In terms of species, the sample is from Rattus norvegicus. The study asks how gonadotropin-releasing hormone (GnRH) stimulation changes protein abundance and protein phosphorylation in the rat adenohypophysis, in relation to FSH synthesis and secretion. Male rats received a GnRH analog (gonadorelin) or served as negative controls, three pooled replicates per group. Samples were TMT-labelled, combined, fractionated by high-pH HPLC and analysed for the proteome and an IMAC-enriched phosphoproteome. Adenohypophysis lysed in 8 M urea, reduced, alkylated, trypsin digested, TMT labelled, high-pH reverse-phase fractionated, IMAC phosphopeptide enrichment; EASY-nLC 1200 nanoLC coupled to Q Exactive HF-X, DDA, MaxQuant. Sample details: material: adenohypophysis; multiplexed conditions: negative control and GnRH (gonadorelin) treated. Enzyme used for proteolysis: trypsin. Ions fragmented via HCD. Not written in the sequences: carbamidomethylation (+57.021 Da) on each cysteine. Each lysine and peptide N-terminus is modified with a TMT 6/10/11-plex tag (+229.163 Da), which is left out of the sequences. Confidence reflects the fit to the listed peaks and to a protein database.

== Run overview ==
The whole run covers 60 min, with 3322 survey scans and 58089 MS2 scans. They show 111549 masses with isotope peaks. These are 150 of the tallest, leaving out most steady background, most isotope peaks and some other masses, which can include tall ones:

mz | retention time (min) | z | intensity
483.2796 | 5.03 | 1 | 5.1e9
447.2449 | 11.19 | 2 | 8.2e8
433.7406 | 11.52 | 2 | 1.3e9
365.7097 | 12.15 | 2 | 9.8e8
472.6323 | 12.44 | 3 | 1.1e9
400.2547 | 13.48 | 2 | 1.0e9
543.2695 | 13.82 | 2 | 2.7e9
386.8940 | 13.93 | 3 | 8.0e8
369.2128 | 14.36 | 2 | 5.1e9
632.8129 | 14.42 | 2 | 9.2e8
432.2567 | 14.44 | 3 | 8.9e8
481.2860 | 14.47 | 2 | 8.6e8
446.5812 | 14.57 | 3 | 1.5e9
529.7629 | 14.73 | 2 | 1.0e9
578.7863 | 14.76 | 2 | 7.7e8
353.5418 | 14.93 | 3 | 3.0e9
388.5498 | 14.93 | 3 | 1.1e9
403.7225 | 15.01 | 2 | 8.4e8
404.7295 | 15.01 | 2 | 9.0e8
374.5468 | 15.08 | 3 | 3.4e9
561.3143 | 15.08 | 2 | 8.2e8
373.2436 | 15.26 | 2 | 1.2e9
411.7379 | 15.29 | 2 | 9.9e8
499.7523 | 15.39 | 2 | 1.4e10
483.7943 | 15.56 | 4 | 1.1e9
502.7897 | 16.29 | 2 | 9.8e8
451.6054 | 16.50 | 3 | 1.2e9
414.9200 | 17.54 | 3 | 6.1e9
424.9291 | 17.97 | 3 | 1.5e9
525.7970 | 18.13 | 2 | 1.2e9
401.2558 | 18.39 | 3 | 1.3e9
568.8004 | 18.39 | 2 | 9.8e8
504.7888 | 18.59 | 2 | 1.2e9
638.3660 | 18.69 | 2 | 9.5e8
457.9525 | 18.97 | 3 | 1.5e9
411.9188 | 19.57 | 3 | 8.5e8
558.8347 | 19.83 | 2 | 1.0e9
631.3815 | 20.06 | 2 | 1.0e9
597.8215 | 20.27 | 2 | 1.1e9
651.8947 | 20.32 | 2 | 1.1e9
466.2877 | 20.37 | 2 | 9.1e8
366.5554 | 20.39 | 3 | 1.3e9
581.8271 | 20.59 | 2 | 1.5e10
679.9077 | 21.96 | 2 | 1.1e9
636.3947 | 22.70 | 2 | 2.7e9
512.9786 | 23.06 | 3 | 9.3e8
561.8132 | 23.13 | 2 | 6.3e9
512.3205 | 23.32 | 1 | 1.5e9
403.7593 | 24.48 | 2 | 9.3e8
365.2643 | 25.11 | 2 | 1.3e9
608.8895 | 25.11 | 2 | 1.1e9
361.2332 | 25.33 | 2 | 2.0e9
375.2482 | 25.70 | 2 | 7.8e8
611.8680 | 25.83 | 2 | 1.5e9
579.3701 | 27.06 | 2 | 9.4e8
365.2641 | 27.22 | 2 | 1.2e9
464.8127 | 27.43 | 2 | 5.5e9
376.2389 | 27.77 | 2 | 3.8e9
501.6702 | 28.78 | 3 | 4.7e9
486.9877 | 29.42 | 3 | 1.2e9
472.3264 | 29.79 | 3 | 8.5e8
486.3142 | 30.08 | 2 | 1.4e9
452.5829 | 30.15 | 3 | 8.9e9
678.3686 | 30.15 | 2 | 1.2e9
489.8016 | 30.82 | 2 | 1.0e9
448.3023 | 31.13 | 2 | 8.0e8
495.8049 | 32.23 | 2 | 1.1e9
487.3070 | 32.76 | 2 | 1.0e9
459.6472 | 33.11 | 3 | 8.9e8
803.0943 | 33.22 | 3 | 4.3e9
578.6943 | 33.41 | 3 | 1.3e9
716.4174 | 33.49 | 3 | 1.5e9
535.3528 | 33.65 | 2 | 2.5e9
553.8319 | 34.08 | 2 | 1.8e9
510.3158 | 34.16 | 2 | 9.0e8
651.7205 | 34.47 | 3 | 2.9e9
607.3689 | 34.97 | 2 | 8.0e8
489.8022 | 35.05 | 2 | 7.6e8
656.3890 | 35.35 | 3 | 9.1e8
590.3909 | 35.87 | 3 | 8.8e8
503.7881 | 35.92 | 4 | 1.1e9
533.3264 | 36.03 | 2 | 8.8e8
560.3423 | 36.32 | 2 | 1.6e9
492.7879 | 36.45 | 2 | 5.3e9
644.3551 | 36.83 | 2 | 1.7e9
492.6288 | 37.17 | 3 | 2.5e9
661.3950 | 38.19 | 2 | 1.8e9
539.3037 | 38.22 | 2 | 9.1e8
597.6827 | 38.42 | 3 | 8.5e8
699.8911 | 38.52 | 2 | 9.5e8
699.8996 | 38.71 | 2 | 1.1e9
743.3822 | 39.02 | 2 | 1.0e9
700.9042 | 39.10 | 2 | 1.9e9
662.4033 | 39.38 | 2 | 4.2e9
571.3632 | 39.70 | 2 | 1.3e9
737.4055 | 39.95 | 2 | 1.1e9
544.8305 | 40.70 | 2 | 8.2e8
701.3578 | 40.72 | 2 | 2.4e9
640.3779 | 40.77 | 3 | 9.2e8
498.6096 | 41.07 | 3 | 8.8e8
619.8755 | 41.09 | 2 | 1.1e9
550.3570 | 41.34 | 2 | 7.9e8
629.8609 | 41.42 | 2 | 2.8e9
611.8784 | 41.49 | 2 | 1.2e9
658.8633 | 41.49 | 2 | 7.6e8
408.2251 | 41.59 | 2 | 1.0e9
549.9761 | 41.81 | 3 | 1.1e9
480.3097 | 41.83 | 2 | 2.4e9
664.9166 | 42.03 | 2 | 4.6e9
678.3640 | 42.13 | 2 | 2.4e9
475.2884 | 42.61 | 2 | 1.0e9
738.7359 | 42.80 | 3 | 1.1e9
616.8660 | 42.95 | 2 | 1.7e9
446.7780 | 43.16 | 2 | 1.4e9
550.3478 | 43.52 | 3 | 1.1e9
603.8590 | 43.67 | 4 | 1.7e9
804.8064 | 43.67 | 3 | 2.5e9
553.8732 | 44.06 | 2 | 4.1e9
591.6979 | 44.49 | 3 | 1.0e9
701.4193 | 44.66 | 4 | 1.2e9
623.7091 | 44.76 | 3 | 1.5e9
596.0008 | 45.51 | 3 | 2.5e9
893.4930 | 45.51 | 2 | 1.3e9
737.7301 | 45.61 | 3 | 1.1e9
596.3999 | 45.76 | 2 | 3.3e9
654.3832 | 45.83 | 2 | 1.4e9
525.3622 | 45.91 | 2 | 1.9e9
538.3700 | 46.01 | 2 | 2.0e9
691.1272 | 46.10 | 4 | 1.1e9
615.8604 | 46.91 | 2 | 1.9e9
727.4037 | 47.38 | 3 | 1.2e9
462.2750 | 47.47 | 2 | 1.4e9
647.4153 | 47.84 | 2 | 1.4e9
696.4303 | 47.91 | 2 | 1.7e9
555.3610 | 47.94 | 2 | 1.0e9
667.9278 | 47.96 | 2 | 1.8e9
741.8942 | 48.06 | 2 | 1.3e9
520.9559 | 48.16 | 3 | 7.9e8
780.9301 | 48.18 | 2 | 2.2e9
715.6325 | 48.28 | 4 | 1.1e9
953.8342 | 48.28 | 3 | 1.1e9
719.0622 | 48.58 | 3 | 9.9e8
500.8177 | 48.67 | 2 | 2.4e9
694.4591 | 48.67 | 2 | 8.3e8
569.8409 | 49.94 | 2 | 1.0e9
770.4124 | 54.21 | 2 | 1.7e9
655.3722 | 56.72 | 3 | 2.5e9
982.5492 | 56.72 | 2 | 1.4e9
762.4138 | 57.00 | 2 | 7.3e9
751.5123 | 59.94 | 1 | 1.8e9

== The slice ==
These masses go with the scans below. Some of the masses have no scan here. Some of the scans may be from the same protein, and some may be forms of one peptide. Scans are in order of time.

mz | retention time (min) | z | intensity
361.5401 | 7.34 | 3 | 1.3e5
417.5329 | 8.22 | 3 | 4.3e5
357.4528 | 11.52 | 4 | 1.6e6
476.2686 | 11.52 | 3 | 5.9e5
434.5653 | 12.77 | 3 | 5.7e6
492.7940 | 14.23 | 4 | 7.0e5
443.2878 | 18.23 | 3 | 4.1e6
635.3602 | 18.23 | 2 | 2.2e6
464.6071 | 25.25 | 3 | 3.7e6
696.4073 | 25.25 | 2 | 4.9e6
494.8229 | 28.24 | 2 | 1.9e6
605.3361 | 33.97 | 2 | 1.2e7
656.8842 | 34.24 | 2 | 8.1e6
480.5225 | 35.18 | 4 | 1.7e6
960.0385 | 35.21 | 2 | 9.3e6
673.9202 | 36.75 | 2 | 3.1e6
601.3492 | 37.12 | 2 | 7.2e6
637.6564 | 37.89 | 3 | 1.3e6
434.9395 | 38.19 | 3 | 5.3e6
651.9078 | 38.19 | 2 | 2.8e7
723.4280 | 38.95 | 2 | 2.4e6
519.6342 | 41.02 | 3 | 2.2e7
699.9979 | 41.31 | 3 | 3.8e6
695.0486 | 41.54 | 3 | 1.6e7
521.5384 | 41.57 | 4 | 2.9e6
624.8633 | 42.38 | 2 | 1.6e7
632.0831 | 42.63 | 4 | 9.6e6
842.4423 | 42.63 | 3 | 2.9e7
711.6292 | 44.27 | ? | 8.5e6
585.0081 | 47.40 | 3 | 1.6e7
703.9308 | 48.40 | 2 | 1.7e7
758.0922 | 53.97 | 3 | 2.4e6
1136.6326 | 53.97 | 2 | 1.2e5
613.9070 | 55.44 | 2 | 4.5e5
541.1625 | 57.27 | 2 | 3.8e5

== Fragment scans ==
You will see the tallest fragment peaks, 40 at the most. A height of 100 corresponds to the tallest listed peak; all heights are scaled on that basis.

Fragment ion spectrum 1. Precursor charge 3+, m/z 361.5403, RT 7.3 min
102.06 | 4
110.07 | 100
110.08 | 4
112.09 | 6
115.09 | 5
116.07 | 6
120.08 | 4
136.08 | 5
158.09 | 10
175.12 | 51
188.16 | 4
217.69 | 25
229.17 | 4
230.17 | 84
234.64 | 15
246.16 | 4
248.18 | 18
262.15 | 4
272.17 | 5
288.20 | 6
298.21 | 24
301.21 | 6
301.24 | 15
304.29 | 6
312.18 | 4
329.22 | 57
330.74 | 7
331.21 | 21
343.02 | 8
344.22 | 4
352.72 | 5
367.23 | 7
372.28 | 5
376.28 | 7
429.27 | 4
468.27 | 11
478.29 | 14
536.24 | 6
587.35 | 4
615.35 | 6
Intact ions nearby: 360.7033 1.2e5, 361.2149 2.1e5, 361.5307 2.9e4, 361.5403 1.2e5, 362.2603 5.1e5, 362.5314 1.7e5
Peptide call: TFHHGVR
Chance of being right: 55%
Competing matches: something else (45%)
Fragment assignments: Imm-H = 110.07, Imm-R-NH3 = 112.09, Imm-F = 120.08, y1-NH3+ = 158.09, y1+ = 175.12, tag ion = 230.17, y4++ = 234.64, y4+ = 468.27, b2+ = 478.29, a3+ = 587.35, b3+ = 615.35

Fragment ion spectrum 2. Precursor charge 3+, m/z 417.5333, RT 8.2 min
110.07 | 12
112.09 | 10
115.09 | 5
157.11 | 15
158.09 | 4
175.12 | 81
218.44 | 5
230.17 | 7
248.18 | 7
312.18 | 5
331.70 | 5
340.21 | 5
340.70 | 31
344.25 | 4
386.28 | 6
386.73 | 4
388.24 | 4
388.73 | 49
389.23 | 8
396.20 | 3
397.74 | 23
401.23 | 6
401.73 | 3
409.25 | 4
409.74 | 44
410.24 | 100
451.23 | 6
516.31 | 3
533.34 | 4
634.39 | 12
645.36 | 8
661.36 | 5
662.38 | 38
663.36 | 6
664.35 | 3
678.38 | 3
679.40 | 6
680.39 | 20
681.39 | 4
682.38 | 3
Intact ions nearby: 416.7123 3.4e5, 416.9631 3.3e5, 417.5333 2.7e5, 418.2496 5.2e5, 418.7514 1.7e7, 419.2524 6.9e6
Peptide call: SCSDM[Oxidation]LHR
Chance of being right: 90%
Source protein: Integrator complex subunit 10 (Ints10, A0ABK0M081)
Fragment assignments: Imm-H = 110.07, Imm-R-NH3 = 112.09, y1-H2O+ = 157.11, y1-NH3+ = 158.09, y1+ = 175.12, tag ion = 230.17, y2+ = 312.18, precursor-CH4SO+++ = 396.20

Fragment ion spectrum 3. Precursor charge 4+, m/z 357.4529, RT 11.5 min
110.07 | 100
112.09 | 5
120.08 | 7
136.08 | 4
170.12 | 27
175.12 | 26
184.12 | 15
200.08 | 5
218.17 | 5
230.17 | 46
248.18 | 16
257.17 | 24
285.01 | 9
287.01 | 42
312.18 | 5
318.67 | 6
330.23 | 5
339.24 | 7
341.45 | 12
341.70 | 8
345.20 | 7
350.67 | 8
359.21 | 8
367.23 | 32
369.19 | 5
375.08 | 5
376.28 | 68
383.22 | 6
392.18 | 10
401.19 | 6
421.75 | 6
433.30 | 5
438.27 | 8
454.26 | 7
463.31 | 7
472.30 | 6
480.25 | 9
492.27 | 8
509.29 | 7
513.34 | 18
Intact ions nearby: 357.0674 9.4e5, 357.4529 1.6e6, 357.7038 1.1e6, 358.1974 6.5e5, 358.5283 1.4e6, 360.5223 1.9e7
Peptide call: HAM[Oxidation]DTLHK
Chance of being right: 99%
Source protein: Metastasis-associated protein MTA1 (Mta1, Q62599)
Fragment assignments: Imm-H = 110.07, b1++ = 184.12, tag ion = 230.17, y2++ = 257.17, a1+ = 339.24, precursor-CH4SO++++ = 341.45, precursor-CH4SO++++ isotope = 341.70, b4++ = 350.67, b1+ = 367.23, y1+ = 376.28, b5-H2O++ = 392.18, b5++ = 401.19, y5++ = 421.75, b2+ = 438.27, y2+ = 513.34

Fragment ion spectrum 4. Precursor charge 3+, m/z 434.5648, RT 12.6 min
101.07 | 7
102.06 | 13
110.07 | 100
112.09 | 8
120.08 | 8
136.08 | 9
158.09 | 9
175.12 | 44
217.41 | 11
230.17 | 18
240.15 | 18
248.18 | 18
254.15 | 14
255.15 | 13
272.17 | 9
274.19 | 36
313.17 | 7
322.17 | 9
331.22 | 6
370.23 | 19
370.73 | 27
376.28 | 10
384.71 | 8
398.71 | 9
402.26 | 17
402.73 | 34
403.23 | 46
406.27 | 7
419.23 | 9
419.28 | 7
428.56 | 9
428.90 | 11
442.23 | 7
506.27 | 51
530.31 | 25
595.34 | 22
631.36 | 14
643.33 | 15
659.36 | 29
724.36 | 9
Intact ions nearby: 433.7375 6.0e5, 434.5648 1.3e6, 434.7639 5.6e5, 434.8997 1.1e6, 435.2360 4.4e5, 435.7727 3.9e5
Peptide call: TAQEHSFPR
Chance of being right: 99%
Source protein: DDB1- and CUL4-associated factor 11 (Dcaf11, Q5M9G8)
Fragment assignments: Imm-Q = 101.07, Imm-E = 102.06, Imm-H = 110.07, Imm-R-NH3 = 112.09, Imm-F = 120.08, y1-NH3+ = 158.09, y1+ = 175.12, tag ion = 230.17, y2-NH3+ = 255.15, y2+ = 272.17, y5-H2O++ = 313.17, y5++ = 322.17, b1+ = 331.22, b5++ = 398.71, b2+ = 402.26, precursor-H2O+++ = 428.56, precursor-NH3+++ = 428.90, b6++ = 442.23, y4+ = 506.27, b3+ = 530.31, a4+ = 631.36, y5+ = 643.33, b4+ = 659.36

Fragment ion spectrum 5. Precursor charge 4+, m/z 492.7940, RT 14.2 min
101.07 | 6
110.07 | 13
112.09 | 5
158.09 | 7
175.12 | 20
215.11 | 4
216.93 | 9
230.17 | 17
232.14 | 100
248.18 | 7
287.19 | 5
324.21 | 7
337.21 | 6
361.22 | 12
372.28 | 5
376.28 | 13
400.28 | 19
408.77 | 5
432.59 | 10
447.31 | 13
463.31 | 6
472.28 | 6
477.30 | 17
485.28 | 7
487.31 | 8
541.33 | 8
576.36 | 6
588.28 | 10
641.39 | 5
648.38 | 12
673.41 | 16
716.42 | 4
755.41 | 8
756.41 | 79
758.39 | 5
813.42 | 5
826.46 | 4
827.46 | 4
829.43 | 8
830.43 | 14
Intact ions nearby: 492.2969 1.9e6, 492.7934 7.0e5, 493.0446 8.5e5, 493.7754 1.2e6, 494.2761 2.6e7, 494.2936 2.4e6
Peptide call: KTQHQVDPEAK
Chance of being right: 99%
Source protein: RING-type E3 ubiquitin-protein ligase PPIL2 (Ppil2, A6JSN3)
Fragment assignments: Imm-Q = 101.07, Imm-H = 110.07, tag ion = 230.17, y4++ = 337.21, b5+++ = 361.22, y1+ = 376.28, b3++ = 408.77, b7+++ = 432.59, y2+ = 447.31, b4++ = 477.30, b5++ = 541.33, y3+ = 576.36, b7++ = 648.38, y4+ = 673.41

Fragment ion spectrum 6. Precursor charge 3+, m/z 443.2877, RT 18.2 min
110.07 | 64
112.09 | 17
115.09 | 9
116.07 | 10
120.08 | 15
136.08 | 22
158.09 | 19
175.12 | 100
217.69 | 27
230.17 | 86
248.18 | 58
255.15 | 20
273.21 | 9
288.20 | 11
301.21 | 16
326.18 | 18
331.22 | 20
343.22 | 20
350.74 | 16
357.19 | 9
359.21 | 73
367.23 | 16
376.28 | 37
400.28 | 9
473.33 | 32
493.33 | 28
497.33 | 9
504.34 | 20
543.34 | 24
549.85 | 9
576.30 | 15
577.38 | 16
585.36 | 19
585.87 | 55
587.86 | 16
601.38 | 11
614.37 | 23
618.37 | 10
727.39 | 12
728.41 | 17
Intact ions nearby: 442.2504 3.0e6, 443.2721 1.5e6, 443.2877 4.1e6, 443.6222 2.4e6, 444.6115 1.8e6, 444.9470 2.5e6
Peptide call: AVVEKPAR
Chance of being right: 99%
Source protein: Pre-mRNA-splicing factor ATP-dependent RNA helicase DHX16 (Dhx16, A0A9K3Y7B8)
Fragment assignments: Imm-R-NH3 = 112.09, y1-NH3+ = 158.09, y1+ = 175.12, tag ion = 230.17, a1+ = 273.21, b1+ = 301.21, y3-NH3+ = 326.18, y3+ = 343.22, y4++ = 350.74, b2+ = 400.28, b5++ = 493.33, b7++ = 577.38

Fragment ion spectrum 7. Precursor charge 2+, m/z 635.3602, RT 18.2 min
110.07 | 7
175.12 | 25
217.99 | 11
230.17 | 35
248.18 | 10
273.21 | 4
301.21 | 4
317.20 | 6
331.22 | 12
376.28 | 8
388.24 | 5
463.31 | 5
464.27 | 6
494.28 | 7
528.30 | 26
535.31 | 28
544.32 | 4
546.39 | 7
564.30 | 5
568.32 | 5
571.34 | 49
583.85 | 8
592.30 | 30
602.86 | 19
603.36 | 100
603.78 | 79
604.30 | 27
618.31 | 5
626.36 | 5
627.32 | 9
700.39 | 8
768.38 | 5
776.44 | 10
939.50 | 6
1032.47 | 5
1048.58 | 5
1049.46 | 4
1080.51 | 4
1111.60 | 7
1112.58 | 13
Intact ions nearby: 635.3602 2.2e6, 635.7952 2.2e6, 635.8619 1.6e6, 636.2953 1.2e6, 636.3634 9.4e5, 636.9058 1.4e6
Peptide call: TYPSESK
Chance of being right: 60%
Competing matches: something else (40%)
Fragment assignments: tag ion = 230.17, b1+ = 331.22, y1+ = 376.28, y2+ = 463.31, b2+ = 494.28, precursor-H2O++ = 626.36, y5+ = 776.44, y6+ = 939.50

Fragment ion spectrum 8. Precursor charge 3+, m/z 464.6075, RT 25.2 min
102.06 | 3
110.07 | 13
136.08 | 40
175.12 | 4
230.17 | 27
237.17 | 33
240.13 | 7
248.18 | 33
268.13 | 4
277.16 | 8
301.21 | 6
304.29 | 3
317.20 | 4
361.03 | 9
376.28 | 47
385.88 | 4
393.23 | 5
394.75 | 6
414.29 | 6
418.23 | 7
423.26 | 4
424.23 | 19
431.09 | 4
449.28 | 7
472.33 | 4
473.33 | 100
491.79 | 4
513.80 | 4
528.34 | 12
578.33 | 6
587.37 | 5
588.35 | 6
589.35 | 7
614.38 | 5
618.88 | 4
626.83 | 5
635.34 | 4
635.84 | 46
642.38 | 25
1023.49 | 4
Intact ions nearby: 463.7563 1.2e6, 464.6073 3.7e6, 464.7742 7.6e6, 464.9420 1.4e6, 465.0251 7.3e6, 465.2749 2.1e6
Peptide call: AINNYNPK
Chance of being right: 99%
Source protein: YTH domain-containing family protein (Ythdf3, A6IH99)
Fragment assignments: Imm-Y = 136.08, tag ion = 230.17, y2++ = 237.17, b1+ = 301.21, y1+ = 376.28, b2+ = 414.29, y5-NH3++ = 424.23, y2+ = 473.33, b3+ = 528.34, y3+ = 587.37, a4+ = 614.38, b4+ = 642.38

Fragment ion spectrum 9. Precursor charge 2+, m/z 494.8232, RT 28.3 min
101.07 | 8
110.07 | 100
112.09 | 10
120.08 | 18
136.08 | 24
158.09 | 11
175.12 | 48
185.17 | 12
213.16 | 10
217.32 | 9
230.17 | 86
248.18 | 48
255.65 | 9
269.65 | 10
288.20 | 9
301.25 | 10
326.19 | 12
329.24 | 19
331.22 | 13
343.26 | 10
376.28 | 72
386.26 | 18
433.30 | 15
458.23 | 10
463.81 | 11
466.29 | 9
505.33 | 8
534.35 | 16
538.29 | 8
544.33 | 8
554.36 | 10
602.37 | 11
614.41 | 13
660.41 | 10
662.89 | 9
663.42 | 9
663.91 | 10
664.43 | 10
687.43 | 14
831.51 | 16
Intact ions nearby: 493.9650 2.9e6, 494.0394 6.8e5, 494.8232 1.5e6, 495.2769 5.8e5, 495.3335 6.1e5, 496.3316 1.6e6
Peptide call: VLATVTR
Chance of being right: 90%
Source protein: Y+L amino acid transporter 2 (Slc7a6, D3ZMM8)
Fragment assignments: Imm-R-NH3 = 112.09, y1-NH3+ = 158.09, y1+ = 175.12, tag ion = 230.17, a1+ = 301.25, b1+ = 329.24, b4+ = 614.41, y6+ = 660.41

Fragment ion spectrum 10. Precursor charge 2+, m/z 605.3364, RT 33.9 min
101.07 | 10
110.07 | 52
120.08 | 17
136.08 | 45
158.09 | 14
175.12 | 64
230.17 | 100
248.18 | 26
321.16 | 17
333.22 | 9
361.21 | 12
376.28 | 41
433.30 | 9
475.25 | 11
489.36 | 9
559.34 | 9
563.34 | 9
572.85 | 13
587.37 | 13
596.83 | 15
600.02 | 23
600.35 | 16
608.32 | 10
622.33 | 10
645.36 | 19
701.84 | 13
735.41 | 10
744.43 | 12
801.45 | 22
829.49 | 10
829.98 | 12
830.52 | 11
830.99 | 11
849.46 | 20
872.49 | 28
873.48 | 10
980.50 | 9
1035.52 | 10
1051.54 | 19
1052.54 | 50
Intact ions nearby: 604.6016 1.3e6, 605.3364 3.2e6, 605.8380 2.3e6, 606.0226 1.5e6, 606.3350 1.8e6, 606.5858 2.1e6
Peptide call: MNLGVGAYR
Chance of being right: 99%
Source protein: Aspartate aminotransferase, mitochondrial (Got2, P00507)
Fragment assignments: Imm-Y = 136.08, y1-NH3+ = 158.09, y1+ = 175.12, tag ion = 230.17, y2-NH3+ = 321.16, a1+ = 333.22, b1+ = 361.21, b2+ = 475.25, precursor-NH3++ = 596.83, y6+ = 622.33, b4+ = 645.36, y7+ = 735.41, b5+ = 744.43, b6+ = 801.45, y8+ = 849.46, b7+ = 872.49

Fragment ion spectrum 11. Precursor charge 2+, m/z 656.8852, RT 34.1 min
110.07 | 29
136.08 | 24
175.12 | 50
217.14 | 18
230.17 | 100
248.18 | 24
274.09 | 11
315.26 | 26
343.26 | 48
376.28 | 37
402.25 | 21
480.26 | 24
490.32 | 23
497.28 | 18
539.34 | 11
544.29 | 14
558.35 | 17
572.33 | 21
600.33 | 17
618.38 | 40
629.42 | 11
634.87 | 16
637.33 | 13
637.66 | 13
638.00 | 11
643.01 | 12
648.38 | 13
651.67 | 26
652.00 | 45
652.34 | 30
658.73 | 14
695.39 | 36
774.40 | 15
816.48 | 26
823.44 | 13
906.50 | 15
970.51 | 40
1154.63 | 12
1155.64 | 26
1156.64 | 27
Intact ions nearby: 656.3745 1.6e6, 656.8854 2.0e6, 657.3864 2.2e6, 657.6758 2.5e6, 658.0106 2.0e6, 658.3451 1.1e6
Peptide call: IFQPTPPGAR
Chance of being right: 99%
Source protein: Pre-mRNA-splicing factor ATP-dependent RNA helicase DHX16 (Dhx16, A0A9K3Y7B8)
Fragment assignments: y1+ = 175.12, tag ion = 230.17, a1+ = 315.26, b1+ = 343.26, y5-NH3+ = 480.26, b2+ = 490.32, y5+ = 497.28, b3+ = 618.38, y7+ = 695.39, b5+ = 816.48, y8+ = 823.44, y9+ = 970.51

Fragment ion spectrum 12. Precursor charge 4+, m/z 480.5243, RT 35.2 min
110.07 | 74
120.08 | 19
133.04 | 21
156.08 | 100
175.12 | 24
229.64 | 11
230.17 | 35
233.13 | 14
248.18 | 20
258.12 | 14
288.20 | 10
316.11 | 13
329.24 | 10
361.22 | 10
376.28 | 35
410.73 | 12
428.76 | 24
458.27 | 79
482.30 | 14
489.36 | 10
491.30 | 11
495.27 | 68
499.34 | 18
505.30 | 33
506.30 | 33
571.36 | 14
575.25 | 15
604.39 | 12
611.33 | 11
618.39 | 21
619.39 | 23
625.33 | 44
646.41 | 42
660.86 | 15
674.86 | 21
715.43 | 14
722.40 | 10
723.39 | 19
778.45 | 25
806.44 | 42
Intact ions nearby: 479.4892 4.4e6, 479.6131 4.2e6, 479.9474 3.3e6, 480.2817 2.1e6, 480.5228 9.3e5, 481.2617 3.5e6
Peptide call: DDN[Deamidated]GKPYVLPSVR
Chance of being right: 95%
Source protein: Aspartate aminotransferase, mitochondrial (Got2, P00507)
Fragment assignments: y1+ = 175.12, y4++ = 229.64, tag ion = 230.17, y3+ = 361.22, y4+ = 458.27, b5++ = 495.27, y5+ = 571.36, b3+ = 575.25, internal-KPY = 618.39, b7++ = 625.33, b8++ = 674.86, b9-H2O++ = 722.40

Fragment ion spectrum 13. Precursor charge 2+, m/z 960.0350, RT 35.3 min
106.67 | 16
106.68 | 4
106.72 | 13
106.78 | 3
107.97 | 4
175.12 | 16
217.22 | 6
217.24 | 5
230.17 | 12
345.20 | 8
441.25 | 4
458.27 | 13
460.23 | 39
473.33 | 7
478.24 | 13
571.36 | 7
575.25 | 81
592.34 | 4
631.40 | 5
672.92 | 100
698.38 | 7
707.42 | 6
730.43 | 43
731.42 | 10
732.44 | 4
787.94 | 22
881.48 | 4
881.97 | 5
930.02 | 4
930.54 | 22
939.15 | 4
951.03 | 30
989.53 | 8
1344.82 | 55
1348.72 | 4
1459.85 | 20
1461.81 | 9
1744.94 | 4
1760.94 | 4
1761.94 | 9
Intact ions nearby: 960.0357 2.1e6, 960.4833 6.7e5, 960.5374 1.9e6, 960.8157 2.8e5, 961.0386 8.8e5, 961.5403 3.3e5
Same neutral mass as scan 12, at another charge and at about the same time. The peaks in common include that scan's b3+, y1+, y4+ and y5+.
Peptide call: DDN[Deamidated]GKPYVLPSVR
Chance of being right: 99%
Source protein: Aspartate aminotransferase, mitochondrial (Got2, P00507)
Fragment assignments: y1+ = 175.12, tag ion = 230.17, b1+ = 345.20, y4-NH3+ = 441.25, y4+ = 458.27, b2+ = 460.23, y5+ = 571.36, b3+ = 575.25, y10++ = 672.92, y11++ = 730.43, y12++ = 787.94, y8+ = 930.54, precursor-H2O++ = 951.03, b5+ = 989.53, y10+ = 1344.82, b8+ = 1348.72, y11+ = 1459.85, b9+ = 1461.81

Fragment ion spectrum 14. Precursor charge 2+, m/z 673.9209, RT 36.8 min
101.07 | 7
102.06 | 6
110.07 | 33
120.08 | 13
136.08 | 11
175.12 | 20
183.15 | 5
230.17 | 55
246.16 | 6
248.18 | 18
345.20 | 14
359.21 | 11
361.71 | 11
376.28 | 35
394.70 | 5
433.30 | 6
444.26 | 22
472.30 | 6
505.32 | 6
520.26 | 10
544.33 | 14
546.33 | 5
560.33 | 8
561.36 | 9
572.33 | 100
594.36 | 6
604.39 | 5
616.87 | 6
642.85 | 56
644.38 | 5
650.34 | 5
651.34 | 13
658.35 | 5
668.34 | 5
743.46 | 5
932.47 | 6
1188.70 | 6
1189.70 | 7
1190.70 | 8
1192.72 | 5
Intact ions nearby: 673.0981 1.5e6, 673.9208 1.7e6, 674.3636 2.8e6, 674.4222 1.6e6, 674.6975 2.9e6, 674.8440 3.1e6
Peptide call: ELTAVVQ[Deamidated]K
Chance of being right: 90%
Source protein: Small ribosomal subunit protein uS3 (Rps3, P62909)
Fragment assignments: Imm-E = 102.06, tag ion = 230.17, b1+ = 359.21, y1+ = 376.28, b2+ = 472.30, y2+ = 505.32, y3+ = 604.39, b4+ = 644.38, b5+ = 743.46

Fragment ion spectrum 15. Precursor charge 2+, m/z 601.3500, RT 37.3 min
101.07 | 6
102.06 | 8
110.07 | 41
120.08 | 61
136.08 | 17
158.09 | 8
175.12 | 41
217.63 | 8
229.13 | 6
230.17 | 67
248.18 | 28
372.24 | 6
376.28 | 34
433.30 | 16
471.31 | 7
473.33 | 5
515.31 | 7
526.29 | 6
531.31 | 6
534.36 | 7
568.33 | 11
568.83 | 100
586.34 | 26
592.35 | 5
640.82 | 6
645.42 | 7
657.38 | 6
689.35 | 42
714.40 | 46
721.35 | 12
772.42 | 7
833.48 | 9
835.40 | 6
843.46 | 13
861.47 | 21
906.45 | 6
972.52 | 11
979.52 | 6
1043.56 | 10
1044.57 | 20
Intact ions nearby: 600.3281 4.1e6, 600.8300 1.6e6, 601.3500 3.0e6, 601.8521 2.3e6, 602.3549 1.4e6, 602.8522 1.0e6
Peptide call: PTSWAAIAR
Chance of being right: 75%
Competing matches: something else (25%)
Source protein: YTH domain-containing family protein (Ythdf3, A6IH99), if the peptide is right
Fragment assignments: y1-NH3+ = 158.09, y1+ = 175.12, y2-NH3+ = 229.13, tag ion = 230.17, b3+ = 515.31, precursor-H2O++ = 592.35, b5+ = 772.42, b6+ = 843.46

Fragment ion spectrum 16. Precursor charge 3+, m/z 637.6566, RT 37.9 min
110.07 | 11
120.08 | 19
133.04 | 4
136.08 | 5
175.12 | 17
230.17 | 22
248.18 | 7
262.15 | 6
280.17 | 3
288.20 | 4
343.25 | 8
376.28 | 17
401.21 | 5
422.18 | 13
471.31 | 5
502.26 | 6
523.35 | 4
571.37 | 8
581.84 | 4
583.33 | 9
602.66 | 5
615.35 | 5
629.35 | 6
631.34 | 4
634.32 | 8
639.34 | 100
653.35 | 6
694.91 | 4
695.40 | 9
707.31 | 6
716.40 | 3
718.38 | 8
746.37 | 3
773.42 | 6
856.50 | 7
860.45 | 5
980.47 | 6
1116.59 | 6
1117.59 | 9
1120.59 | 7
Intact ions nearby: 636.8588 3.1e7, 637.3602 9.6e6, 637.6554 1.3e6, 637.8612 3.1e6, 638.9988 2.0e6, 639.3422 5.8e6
Peptide call: IQCSFDASGTLTPER
Chance of being right: 99%
Source protein: Olfactomedin-like protein 3 (Olfml3, B0BNI5)
Fragment assignments: Imm-F = 120.08, Imm-C(cam) = 133.04, y1+ = 175.12, tag ion = 230.17, b1+ = 343.25, y3+ = 401.21, b2+ = 471.31, y4+ = 502.26, y5+ = 615.35, b3+ = 631.34, y6+ = 716.40, b4+ = 718.38, y7+ = 773.42, y8+ = 860.45, b6+ = 980.47

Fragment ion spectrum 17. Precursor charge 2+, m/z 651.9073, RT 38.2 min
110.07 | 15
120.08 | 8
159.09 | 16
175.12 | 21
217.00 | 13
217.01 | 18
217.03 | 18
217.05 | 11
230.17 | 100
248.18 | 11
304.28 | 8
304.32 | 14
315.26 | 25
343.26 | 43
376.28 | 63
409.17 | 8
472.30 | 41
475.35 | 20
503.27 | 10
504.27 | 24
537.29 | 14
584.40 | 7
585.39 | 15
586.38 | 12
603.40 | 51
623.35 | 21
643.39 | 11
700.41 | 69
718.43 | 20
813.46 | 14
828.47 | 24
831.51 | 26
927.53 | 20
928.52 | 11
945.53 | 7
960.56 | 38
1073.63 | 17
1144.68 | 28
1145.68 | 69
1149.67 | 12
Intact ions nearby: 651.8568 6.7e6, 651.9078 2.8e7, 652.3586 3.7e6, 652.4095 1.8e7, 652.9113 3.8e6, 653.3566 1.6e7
Peptide call: IELDQVK
Chance of being right: 99%
Source protein: Coiled-coil domain-containing protein 90B, mitochondrial (Ccdc90b, Q4V897)
Fragment assignments: tag ion = 230.17, a1+ = 315.26, b1+ = 343.26, y1+ = 376.28, b2+ = 472.30, y2+ = 475.35, b3+ = 585.39, y3-NH3+ = 586.38, y3+ = 603.40, precursor-NH3++ = 643.39, b4+ = 700.41, y4+ = 718.43, b5+ = 828.47, y5+ = 831.51, b6+ = 927.53, y6+ = 960.56

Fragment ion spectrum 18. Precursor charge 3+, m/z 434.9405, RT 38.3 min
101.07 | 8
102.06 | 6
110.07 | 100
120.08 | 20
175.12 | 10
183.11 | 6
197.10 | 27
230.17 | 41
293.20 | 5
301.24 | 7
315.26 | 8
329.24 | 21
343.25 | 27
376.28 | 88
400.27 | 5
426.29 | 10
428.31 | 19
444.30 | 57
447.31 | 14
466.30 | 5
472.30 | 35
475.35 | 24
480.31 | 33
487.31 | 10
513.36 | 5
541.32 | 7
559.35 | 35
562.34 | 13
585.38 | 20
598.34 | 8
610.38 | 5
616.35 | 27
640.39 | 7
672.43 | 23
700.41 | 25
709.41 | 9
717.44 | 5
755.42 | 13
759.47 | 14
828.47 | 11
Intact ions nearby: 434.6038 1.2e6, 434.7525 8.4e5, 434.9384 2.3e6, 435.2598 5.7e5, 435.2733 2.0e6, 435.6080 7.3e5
Same neutral mass as scan 17, in a different charge state and at about the same time. Shared peaks include scan 17's b1+, b2+, b3+, b4+, b5+, y1+ and y2+.
Peptide call: IELDQVK
Chance of being right: 99%
Source protein: Coiled-coil domain-containing protein 90B, mitochondrial (Ccdc90b, Q4V897)
Fragment assignments: Imm-Q = 101.07, Imm-E = 102.06, tag ion = 230.17, a1+ = 315.26, b1+ = 343.25, y1+ = 376.28, a2+ = 444.30, b2+ = 472.30, y2+ = 475.35, b3+ = 585.38, b4+ = 700.41, b5+ = 828.47

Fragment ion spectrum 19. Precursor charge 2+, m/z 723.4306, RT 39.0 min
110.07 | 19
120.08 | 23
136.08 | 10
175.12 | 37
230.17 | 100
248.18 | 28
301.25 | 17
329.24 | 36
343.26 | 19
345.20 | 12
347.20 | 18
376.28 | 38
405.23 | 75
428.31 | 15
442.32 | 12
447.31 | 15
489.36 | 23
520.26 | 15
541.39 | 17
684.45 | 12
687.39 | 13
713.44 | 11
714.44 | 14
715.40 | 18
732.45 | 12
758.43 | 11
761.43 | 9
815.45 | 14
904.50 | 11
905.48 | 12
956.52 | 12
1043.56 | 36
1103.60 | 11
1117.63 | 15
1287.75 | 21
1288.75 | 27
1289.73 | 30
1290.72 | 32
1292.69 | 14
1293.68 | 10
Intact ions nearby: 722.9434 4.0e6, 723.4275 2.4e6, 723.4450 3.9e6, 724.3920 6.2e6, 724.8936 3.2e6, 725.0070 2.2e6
Peptide call: VLVASATLDTAR
Chance of being right: 90%
Source protein: Pre-mRNA-splicing factor ATP-dependent RNA helicase DHX16 (Dhx16, A0A9K3Y7B8)
Fragment assignments: y1+ = 175.12, tag ion = 230.17, a1+ = 301.25, b1+ = 329.24, y3+ = 347.20, b2+ = 442.32, b3+ = 541.39, y9+ = 905.48, y11+ = 1117.63

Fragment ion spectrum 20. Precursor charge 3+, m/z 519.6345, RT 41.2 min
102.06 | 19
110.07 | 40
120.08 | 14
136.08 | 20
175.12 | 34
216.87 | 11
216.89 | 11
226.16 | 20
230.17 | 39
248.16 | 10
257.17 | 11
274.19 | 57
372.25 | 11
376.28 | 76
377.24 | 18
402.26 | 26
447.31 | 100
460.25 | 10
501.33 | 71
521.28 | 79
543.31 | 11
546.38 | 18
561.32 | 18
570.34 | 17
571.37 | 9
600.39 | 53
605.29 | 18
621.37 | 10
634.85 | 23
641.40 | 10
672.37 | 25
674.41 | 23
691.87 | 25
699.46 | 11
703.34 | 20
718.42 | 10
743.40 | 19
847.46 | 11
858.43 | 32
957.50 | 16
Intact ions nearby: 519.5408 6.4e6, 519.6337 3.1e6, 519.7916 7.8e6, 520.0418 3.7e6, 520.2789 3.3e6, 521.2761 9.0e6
Peptide call: TAVVVGT[Dehydrated]ITDDVR
Chance of being right: 80%
Competing matches: something else (20%)
Source protein: Large ribosomal subunit protein eL18 (Rpl18, P12001), if the peptide is right
Fragment assignments: y1+ = 175.12, tag ion = 230.17, y2+ = 274.19, b2+ = 402.26, b3+ = 501.33, b4+ = 600.39, y5+ = 605.29, b5+ = 699.46, y8+ = 858.43, y9+ = 957.50

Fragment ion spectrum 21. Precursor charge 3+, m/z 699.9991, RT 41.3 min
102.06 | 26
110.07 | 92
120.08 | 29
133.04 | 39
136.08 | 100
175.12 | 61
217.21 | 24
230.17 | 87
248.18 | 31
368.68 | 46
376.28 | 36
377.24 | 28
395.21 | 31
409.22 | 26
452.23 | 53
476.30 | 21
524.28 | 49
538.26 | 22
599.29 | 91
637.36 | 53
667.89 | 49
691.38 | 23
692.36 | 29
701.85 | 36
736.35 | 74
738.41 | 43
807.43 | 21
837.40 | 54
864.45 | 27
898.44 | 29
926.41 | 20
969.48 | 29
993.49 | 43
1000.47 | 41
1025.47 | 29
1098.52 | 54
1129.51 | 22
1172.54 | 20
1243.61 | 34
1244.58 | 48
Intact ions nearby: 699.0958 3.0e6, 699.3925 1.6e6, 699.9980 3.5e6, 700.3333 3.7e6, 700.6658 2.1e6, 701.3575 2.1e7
Peptide call: MYITCAEYTHFYGGR
Chance of being right: 99%
Source protein: RING-type E3 ubiquitin-protein ligase PPIL2 (Ppil2, A6JSN3)
Fragment assignments: Imm-E = 102.06, Imm-H = 110.07, Imm-F = 120.08, Imm-C(cam) = 133.04, Imm-Y = 136.08, y1+ = 175.12, tag ion = 230.17, y6++ = 368.68, y4+ = 452.23, b2+ = 524.28, y5+ = 599.29, b3+ = 637.36, y6+ = 736.35, b4+ = 738.41, y7+ = 837.40, b5+ = 898.44, b6+ = 969.48, y8+ = 1000.47, b7+ = 1098.52, y9+ = 1129.51

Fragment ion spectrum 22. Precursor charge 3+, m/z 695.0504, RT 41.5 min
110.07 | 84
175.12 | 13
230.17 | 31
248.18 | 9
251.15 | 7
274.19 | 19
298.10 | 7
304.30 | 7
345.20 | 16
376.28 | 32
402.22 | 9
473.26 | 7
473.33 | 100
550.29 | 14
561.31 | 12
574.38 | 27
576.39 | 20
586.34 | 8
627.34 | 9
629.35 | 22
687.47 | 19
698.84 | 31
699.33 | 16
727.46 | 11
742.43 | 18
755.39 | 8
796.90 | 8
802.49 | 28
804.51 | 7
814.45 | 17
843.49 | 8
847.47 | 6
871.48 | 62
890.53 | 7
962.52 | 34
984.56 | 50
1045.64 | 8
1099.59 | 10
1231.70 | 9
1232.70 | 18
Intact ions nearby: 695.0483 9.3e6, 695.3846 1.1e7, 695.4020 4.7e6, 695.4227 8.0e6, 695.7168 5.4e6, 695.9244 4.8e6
Peptide call: GDLNLELHCDLTPK
Chance of being right: 99%
Source protein: RING-type E3 ubiquitin-protein ligase PPIL2 (Ppil2, A6JSN3)
Fragment assignments: Imm-H = 110.07, tag ion = 230.17, internal-LH = 251.15, internal-HC = 298.10, y1+ = 376.28, b2+ = 402.22, y2+ = 473.33, y7++ = 550.29, b8++ = 561.31, y3+ = 574.38, b4+ = 629.35, y4+ = 687.47, b10++ = 698.84, b5+ = 742.43, b11++ = 755.39, b12-H2O++ = 796.90, y5+ = 802.49, b6+ = 871.48, y6+ = 962.52, b7+ = 984.56, y7+ = 1099.59
Further peaks fit a co-eluting peptide: DQIIDSLK [z=2] - b2+ = 473.26, y3+ = 576.39, b3+ = 586.34, y5+ = 804.51, b5+ = 814.45

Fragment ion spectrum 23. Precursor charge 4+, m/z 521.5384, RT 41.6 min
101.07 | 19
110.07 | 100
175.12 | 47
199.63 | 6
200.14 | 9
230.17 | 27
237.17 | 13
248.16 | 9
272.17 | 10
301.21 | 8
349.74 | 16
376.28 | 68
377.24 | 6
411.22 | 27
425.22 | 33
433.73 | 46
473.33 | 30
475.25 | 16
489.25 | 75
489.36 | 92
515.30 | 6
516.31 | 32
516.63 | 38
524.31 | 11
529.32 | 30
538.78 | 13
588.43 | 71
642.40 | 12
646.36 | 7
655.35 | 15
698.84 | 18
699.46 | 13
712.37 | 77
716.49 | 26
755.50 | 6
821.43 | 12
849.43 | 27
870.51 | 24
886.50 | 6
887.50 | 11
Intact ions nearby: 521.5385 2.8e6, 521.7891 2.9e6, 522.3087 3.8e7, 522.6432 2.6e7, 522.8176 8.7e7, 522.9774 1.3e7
Same neutral mass as scan 22, in a different charge state and at about the same time. Recurring here: that scan's b10++, y1+ and y2+.
Peptide call: GDLNLELHCDLTPK
Chance of being right: 90%
Source protein: RING-type E3 ubiquitin-protein ligase PPIL2 (Ppil2, A6JSN3)
Fragment assignments: Imm-H = 110.07, tag ion = 230.17, y2++ = 237.17, y1+ = 376.28, y2+ = 473.33, b3+ = 515.30, b10++ = 698.84
Further peaks fit a co-eluting peptide: FFMGHQVLK [z=3] - y2+ = 489.36, b2+ = 524.31, y3+ = 588.43, b3+ = 655.35, b4+ = 712.37, y4+ = 716.49, b5+ = 849.43

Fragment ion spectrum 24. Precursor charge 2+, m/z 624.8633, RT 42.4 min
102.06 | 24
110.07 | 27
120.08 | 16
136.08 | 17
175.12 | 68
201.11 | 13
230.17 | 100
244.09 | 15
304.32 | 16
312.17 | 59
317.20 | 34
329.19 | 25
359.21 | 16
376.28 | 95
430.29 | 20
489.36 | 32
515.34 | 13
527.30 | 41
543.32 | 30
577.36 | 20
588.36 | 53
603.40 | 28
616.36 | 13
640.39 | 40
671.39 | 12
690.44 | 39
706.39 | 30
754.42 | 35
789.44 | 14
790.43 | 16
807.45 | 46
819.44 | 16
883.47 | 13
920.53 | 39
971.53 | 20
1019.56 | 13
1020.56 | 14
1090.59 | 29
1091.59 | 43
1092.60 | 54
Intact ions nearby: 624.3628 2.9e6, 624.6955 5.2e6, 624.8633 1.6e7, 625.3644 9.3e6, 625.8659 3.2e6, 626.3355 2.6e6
Peptide call: SLFETLPGR
Chance of being right: 99%
Source protein: Integrator complex subunit 10 (Ints10, A0ABK0M081)
Fragment assignments: Imm-E = 102.06, Imm-F = 120.08, y1+ = 175.12, tag ion = 230.17, y3-NH3+ = 312.17, b1+ = 317.20, y3+ = 329.19, b2+ = 430.29, y5+ = 543.32, b3+ = 577.36, b4+ = 706.39, b5-H2O+ = 789.44, b5+ = 807.45, y7+ = 819.44, b6+ = 920.53
Further peaks fit a co-eluting peptide: EPALNEANLSNLK [z=3] - y1+ = 376.28, y2+ = 489.36, b3+ = 527.30, y3+ = 603.40, b4+ = 640.39, y4+ = 690.44, b6+ = 883.47

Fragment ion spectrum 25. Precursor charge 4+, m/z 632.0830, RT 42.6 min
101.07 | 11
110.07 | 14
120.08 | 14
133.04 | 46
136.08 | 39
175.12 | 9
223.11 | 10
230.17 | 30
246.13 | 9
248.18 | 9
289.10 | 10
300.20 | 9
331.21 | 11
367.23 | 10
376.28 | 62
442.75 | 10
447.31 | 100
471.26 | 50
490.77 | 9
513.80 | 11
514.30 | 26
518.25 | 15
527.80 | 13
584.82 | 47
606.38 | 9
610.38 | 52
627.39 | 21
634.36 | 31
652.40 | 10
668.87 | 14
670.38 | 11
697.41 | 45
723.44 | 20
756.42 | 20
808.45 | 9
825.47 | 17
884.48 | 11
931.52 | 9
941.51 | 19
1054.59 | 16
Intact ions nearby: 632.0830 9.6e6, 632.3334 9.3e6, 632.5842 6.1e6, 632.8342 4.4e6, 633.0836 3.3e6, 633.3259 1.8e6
Peptide call: HFIEQGINVCLCQSYAK
Chance of being right: 99%
Source protein: Aspartate aminotransferase, mitochondrial (Got2, P00507)
Fragment assignments: Imm-Q = 101.07, Imm-H = 110.07, Imm-F = 120.08, Imm-C(cam) = 133.04, Imm-Y = 136.08, tag ion = 230.17, internal-CQ = 289.10, b1+ = 367.23, y1+ = 376.28, b5++ = 442.75, y2+ = 447.31, b6++ = 471.26, b2+ = 514.30, b7++ = 527.80, b8++ = 584.82, y3+ = 610.38, b3+ = 627.39, b9++ = 634.36, y4+ = 697.41, b4+ = 756.42, y5+ = 825.47, b5+ = 884.48, b6+ = 941.51, b7+ = 1054.59

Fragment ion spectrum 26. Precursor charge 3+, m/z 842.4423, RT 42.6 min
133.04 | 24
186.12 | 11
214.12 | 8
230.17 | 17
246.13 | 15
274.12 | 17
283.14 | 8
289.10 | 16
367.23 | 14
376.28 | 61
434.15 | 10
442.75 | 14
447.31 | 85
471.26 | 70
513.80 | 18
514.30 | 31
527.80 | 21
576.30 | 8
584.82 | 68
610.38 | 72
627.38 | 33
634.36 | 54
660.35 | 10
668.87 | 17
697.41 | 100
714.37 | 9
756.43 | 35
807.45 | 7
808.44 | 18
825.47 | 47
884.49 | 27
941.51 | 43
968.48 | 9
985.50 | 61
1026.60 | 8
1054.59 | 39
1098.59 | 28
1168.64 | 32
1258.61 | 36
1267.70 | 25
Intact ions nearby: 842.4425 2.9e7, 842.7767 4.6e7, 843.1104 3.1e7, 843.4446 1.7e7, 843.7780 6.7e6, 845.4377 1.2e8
The same neutral mass as scan 25, in a different charge state and at about the same time. Recurring here: scan 25's b7++, b8++, b9++, y1+, y2+, y3+, y4+ and y5+.
Peptide call: HFIEQGINVCLCQSYAK
Chance of being right: 99%
Source protein: Aspartate aminotransferase, mitochondrial (Got2, P00507)
Fragment assignments: Imm-C(cam) = 133.04, internal-NV-CO = 186.12, internal-NV = 214.12, tag ion = 230.17, internal-CL-CO = 246.13, internal-CL = 274.12, internal-CQ = 289.10, b1+ = 367.23, y1+ = 376.28, internal-CLC = 434.15, b5++ = 442.75, y2+ = 447.31, b6++ = 471.26, b2+ = 514.30, b7++ = 527.80, b8-NH3++ = 576.30, b8++ = 584.82, y3+ = 610.38, b3+ = 627.38, b9++ = 634.36, y4+ = 697.41, b10++ = 714.37, b4+ = 756.43, y5-NH3+ = 808.44, y5+ = 825.47, b5+ = 884.49, b6+ = 941.51, y6-NH3+ = 968.48, y6+ = 985.50, a7+ = 1026.60, b7+ = 1054.59, y7+ = 1098.59, b8+ = 1168.64, y8+ = 1258.61, b9+ = 1267.70

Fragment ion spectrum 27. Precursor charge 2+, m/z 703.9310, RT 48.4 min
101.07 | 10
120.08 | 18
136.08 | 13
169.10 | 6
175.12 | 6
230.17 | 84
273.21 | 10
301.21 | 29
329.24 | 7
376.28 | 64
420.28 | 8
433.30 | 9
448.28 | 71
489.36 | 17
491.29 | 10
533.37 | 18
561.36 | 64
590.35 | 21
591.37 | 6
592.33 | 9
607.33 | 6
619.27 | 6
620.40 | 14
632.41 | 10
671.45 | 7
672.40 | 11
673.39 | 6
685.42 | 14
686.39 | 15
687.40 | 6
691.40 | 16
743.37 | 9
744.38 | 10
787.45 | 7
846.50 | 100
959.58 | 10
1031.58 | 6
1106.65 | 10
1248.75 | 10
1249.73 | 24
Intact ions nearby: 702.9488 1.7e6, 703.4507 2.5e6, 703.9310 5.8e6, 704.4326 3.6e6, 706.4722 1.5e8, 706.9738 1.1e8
Peptide call: AFIPEMLK
Chance of being right: 99%
Source protein: Nuclear respiratory factor 1 (Predicted), isoform CRA_c (Nrf1_predicted, A6IEF4)
Fragment assignments: Imm-F = 120.08, tag ion = 230.17, a1+ = 273.21, b1+ = 301.21, y1+ = 376.28, a2+ = 420.28, b2+ = 448.28, y2+ = 489.36, a3+ = 533.37, b3+ = 561.36, y3+ = 620.40, b5+ = 787.45, y5+ = 846.50, y6+ = 959.58, b7+ = 1031.58, y7+ = 1106.65

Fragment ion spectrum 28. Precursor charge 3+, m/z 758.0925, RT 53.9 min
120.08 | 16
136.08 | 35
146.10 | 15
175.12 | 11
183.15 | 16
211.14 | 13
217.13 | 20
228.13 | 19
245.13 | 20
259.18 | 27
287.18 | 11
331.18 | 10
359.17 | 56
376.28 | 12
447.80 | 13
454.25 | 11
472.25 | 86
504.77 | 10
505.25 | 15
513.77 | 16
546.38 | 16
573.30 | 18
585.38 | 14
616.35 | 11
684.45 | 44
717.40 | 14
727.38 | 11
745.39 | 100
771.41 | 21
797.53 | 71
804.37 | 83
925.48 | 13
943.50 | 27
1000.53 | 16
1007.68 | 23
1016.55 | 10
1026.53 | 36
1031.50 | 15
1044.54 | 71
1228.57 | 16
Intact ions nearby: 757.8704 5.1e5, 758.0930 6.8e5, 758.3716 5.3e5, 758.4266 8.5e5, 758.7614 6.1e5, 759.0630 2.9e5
Peptide call: ELLVLPIYANLPSDMQAR
Chance of being right: 90%
Source protein: Pre-mRNA-splicing factor ATP-dependent RNA helicase DHX16 (Dhx16, A0A9K3Y7B8)
Fragment assignments: Imm-Y = 136.08, y1+ = 175.12, y4+ = 505.25, b3+ = 585.38, b4+ = 684.45, b5+ = 797.53, y7+ = 804.37, b7+ = 1007.68, y9+ = 1031.50

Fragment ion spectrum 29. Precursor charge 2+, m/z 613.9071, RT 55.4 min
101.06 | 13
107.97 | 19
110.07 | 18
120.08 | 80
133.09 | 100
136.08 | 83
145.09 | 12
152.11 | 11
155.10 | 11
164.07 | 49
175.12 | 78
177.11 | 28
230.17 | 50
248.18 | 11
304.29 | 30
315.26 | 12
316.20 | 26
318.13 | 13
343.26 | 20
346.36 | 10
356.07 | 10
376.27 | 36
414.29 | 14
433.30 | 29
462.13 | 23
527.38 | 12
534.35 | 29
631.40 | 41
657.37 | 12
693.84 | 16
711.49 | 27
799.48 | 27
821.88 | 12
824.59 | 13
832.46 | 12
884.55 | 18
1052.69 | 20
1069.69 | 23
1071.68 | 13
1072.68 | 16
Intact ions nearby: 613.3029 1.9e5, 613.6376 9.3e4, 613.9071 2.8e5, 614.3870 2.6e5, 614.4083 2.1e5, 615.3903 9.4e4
Peptide call: LALLALLDR
Chance of being right: 98%
Source protein: Pecanex-like protein (Pcnx3, D3ZSQ1)
Fragment assignments: y1+ = 175.12, tag ion = 230.17, a1+ = 315.26, b1+ = 343.26, b2+ = 414.29, b3+ = 527.38, b5+ = 711.49, b6+ = 824.59, y8+ = 884.55, b8+ = 1052.69

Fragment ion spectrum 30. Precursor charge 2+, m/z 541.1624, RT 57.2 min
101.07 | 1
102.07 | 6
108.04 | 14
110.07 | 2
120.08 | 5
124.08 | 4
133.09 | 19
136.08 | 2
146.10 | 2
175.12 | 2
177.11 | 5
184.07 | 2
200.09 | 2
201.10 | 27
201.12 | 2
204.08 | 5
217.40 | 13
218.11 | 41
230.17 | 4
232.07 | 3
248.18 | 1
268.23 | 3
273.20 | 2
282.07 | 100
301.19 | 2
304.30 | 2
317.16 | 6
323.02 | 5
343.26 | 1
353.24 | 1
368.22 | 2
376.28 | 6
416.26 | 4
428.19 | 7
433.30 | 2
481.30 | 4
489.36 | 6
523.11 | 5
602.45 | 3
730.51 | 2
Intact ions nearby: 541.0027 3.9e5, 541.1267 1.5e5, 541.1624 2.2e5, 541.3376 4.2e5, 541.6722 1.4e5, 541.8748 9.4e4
Peptide call: none found

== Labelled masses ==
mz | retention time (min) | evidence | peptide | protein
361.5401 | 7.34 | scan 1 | TFHHGVR (uncertain) | -
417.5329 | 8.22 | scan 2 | SCSDM[Oxidation]LHR | Ints10
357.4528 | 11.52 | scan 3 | HAM[Oxidation]DTLHK | Mta1
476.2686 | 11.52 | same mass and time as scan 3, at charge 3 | HAM[Oxidation]DTLHK | Mta1
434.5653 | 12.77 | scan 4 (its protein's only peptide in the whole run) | TAQEHSFPR | Dcaf11 (rests on one peptide)
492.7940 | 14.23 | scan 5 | KTQHQVDPEAK | Ppil2
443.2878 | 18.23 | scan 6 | AVVEKPAR | Dhx16
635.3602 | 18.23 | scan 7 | TYPSESK (uncertain) | -
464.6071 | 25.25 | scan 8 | AINNYNPK | Ythdf3
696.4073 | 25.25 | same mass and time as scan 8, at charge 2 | AINNYNPK | Ythdf3
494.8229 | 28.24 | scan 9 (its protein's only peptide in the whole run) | VLATVTR | Slc7a6 (rests on one peptide)
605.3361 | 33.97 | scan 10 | MNLGVGAYR | Got2
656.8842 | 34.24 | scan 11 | IFQPTPPGAR | Dhx16
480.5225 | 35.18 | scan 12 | DDN[Deamidated]GKPYVLPSVR | Got2
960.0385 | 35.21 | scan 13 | DDN[Deamidated]GKPYVLPSVR | Got2
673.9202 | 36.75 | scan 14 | ELTAVVQ[Deamidated]K | Rps3
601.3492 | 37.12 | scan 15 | PTSWAAIAR (uncertain) | Ythdf3, if the peptide is right
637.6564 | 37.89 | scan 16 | IQCSFDASGTLTPER | Olfml3
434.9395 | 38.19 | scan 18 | IELDQVK | Ccdc90b
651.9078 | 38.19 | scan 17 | IELDQVK | Ccdc90b
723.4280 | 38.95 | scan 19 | VLVASATLDTAR | Dhx16
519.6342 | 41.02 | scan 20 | TAVVVGT[Dehydrated]ITDDVR (uncertain) | Rpl18, if the peptide is right
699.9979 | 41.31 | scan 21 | MYITCAEYTHFYGGR | Ppil2
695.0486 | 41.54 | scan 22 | GDLNLELHCDLTPK | Ppil2
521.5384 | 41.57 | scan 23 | GDLNLELHCDLTPK | Ppil2
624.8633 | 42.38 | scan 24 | SLFETLPGR | Ints10
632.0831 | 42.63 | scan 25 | HFIEQGINVCLCQSYAK | Got2
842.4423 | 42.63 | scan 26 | HFIEQGINVCLCQSYAK | Got2
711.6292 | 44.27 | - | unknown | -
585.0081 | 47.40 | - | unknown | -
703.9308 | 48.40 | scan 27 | AFIPEMLK | Nuclear respiratory factor 1 (Predicted), isoform CRA_c (A6IEF4)
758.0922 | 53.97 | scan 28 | ELLVLPIYANLPSDMQAR | Dhx16
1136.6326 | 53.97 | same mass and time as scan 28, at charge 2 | ELLVLPIYANLPSDMQAR | Dhx16
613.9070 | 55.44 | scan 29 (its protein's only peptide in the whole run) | LALLALLDR | Pcnx3 (rests on one peptide)
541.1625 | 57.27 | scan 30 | unknown | -

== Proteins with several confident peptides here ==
- Scans 2 and 24: 2 peptides of Integrator complex subunit 10 (Ints10, A0ABK0M081). These scans cover residues 154-162 and 333-340 of its 815 residues.
- Scans 5, 21, 22 and 23: 3 peptides of RING-type E3 ubiquitin-protein ligase PPIL2 (Ppil2, A6JSN3). These scans cover residues 11-25, 289-302 and 451-461 of its 546 residues.
- Scans 6, 11, 19 and 28: 4 peptides of Pre-mRNA-splicing factor ATP-dependent RNA helicase DHX16 (Dhx16, A0A9K3Y7B8). These scans cover residues 74-81, 551-562 and 644-671 of its 1044 residues.
- Scans 10, 12, 13, 25 and 26: 3 peptides of Aspartate aminotransferase, mitochondrial (Got2, P00507). These scans cover residues 60-81 and 263-279 of its 430 residues.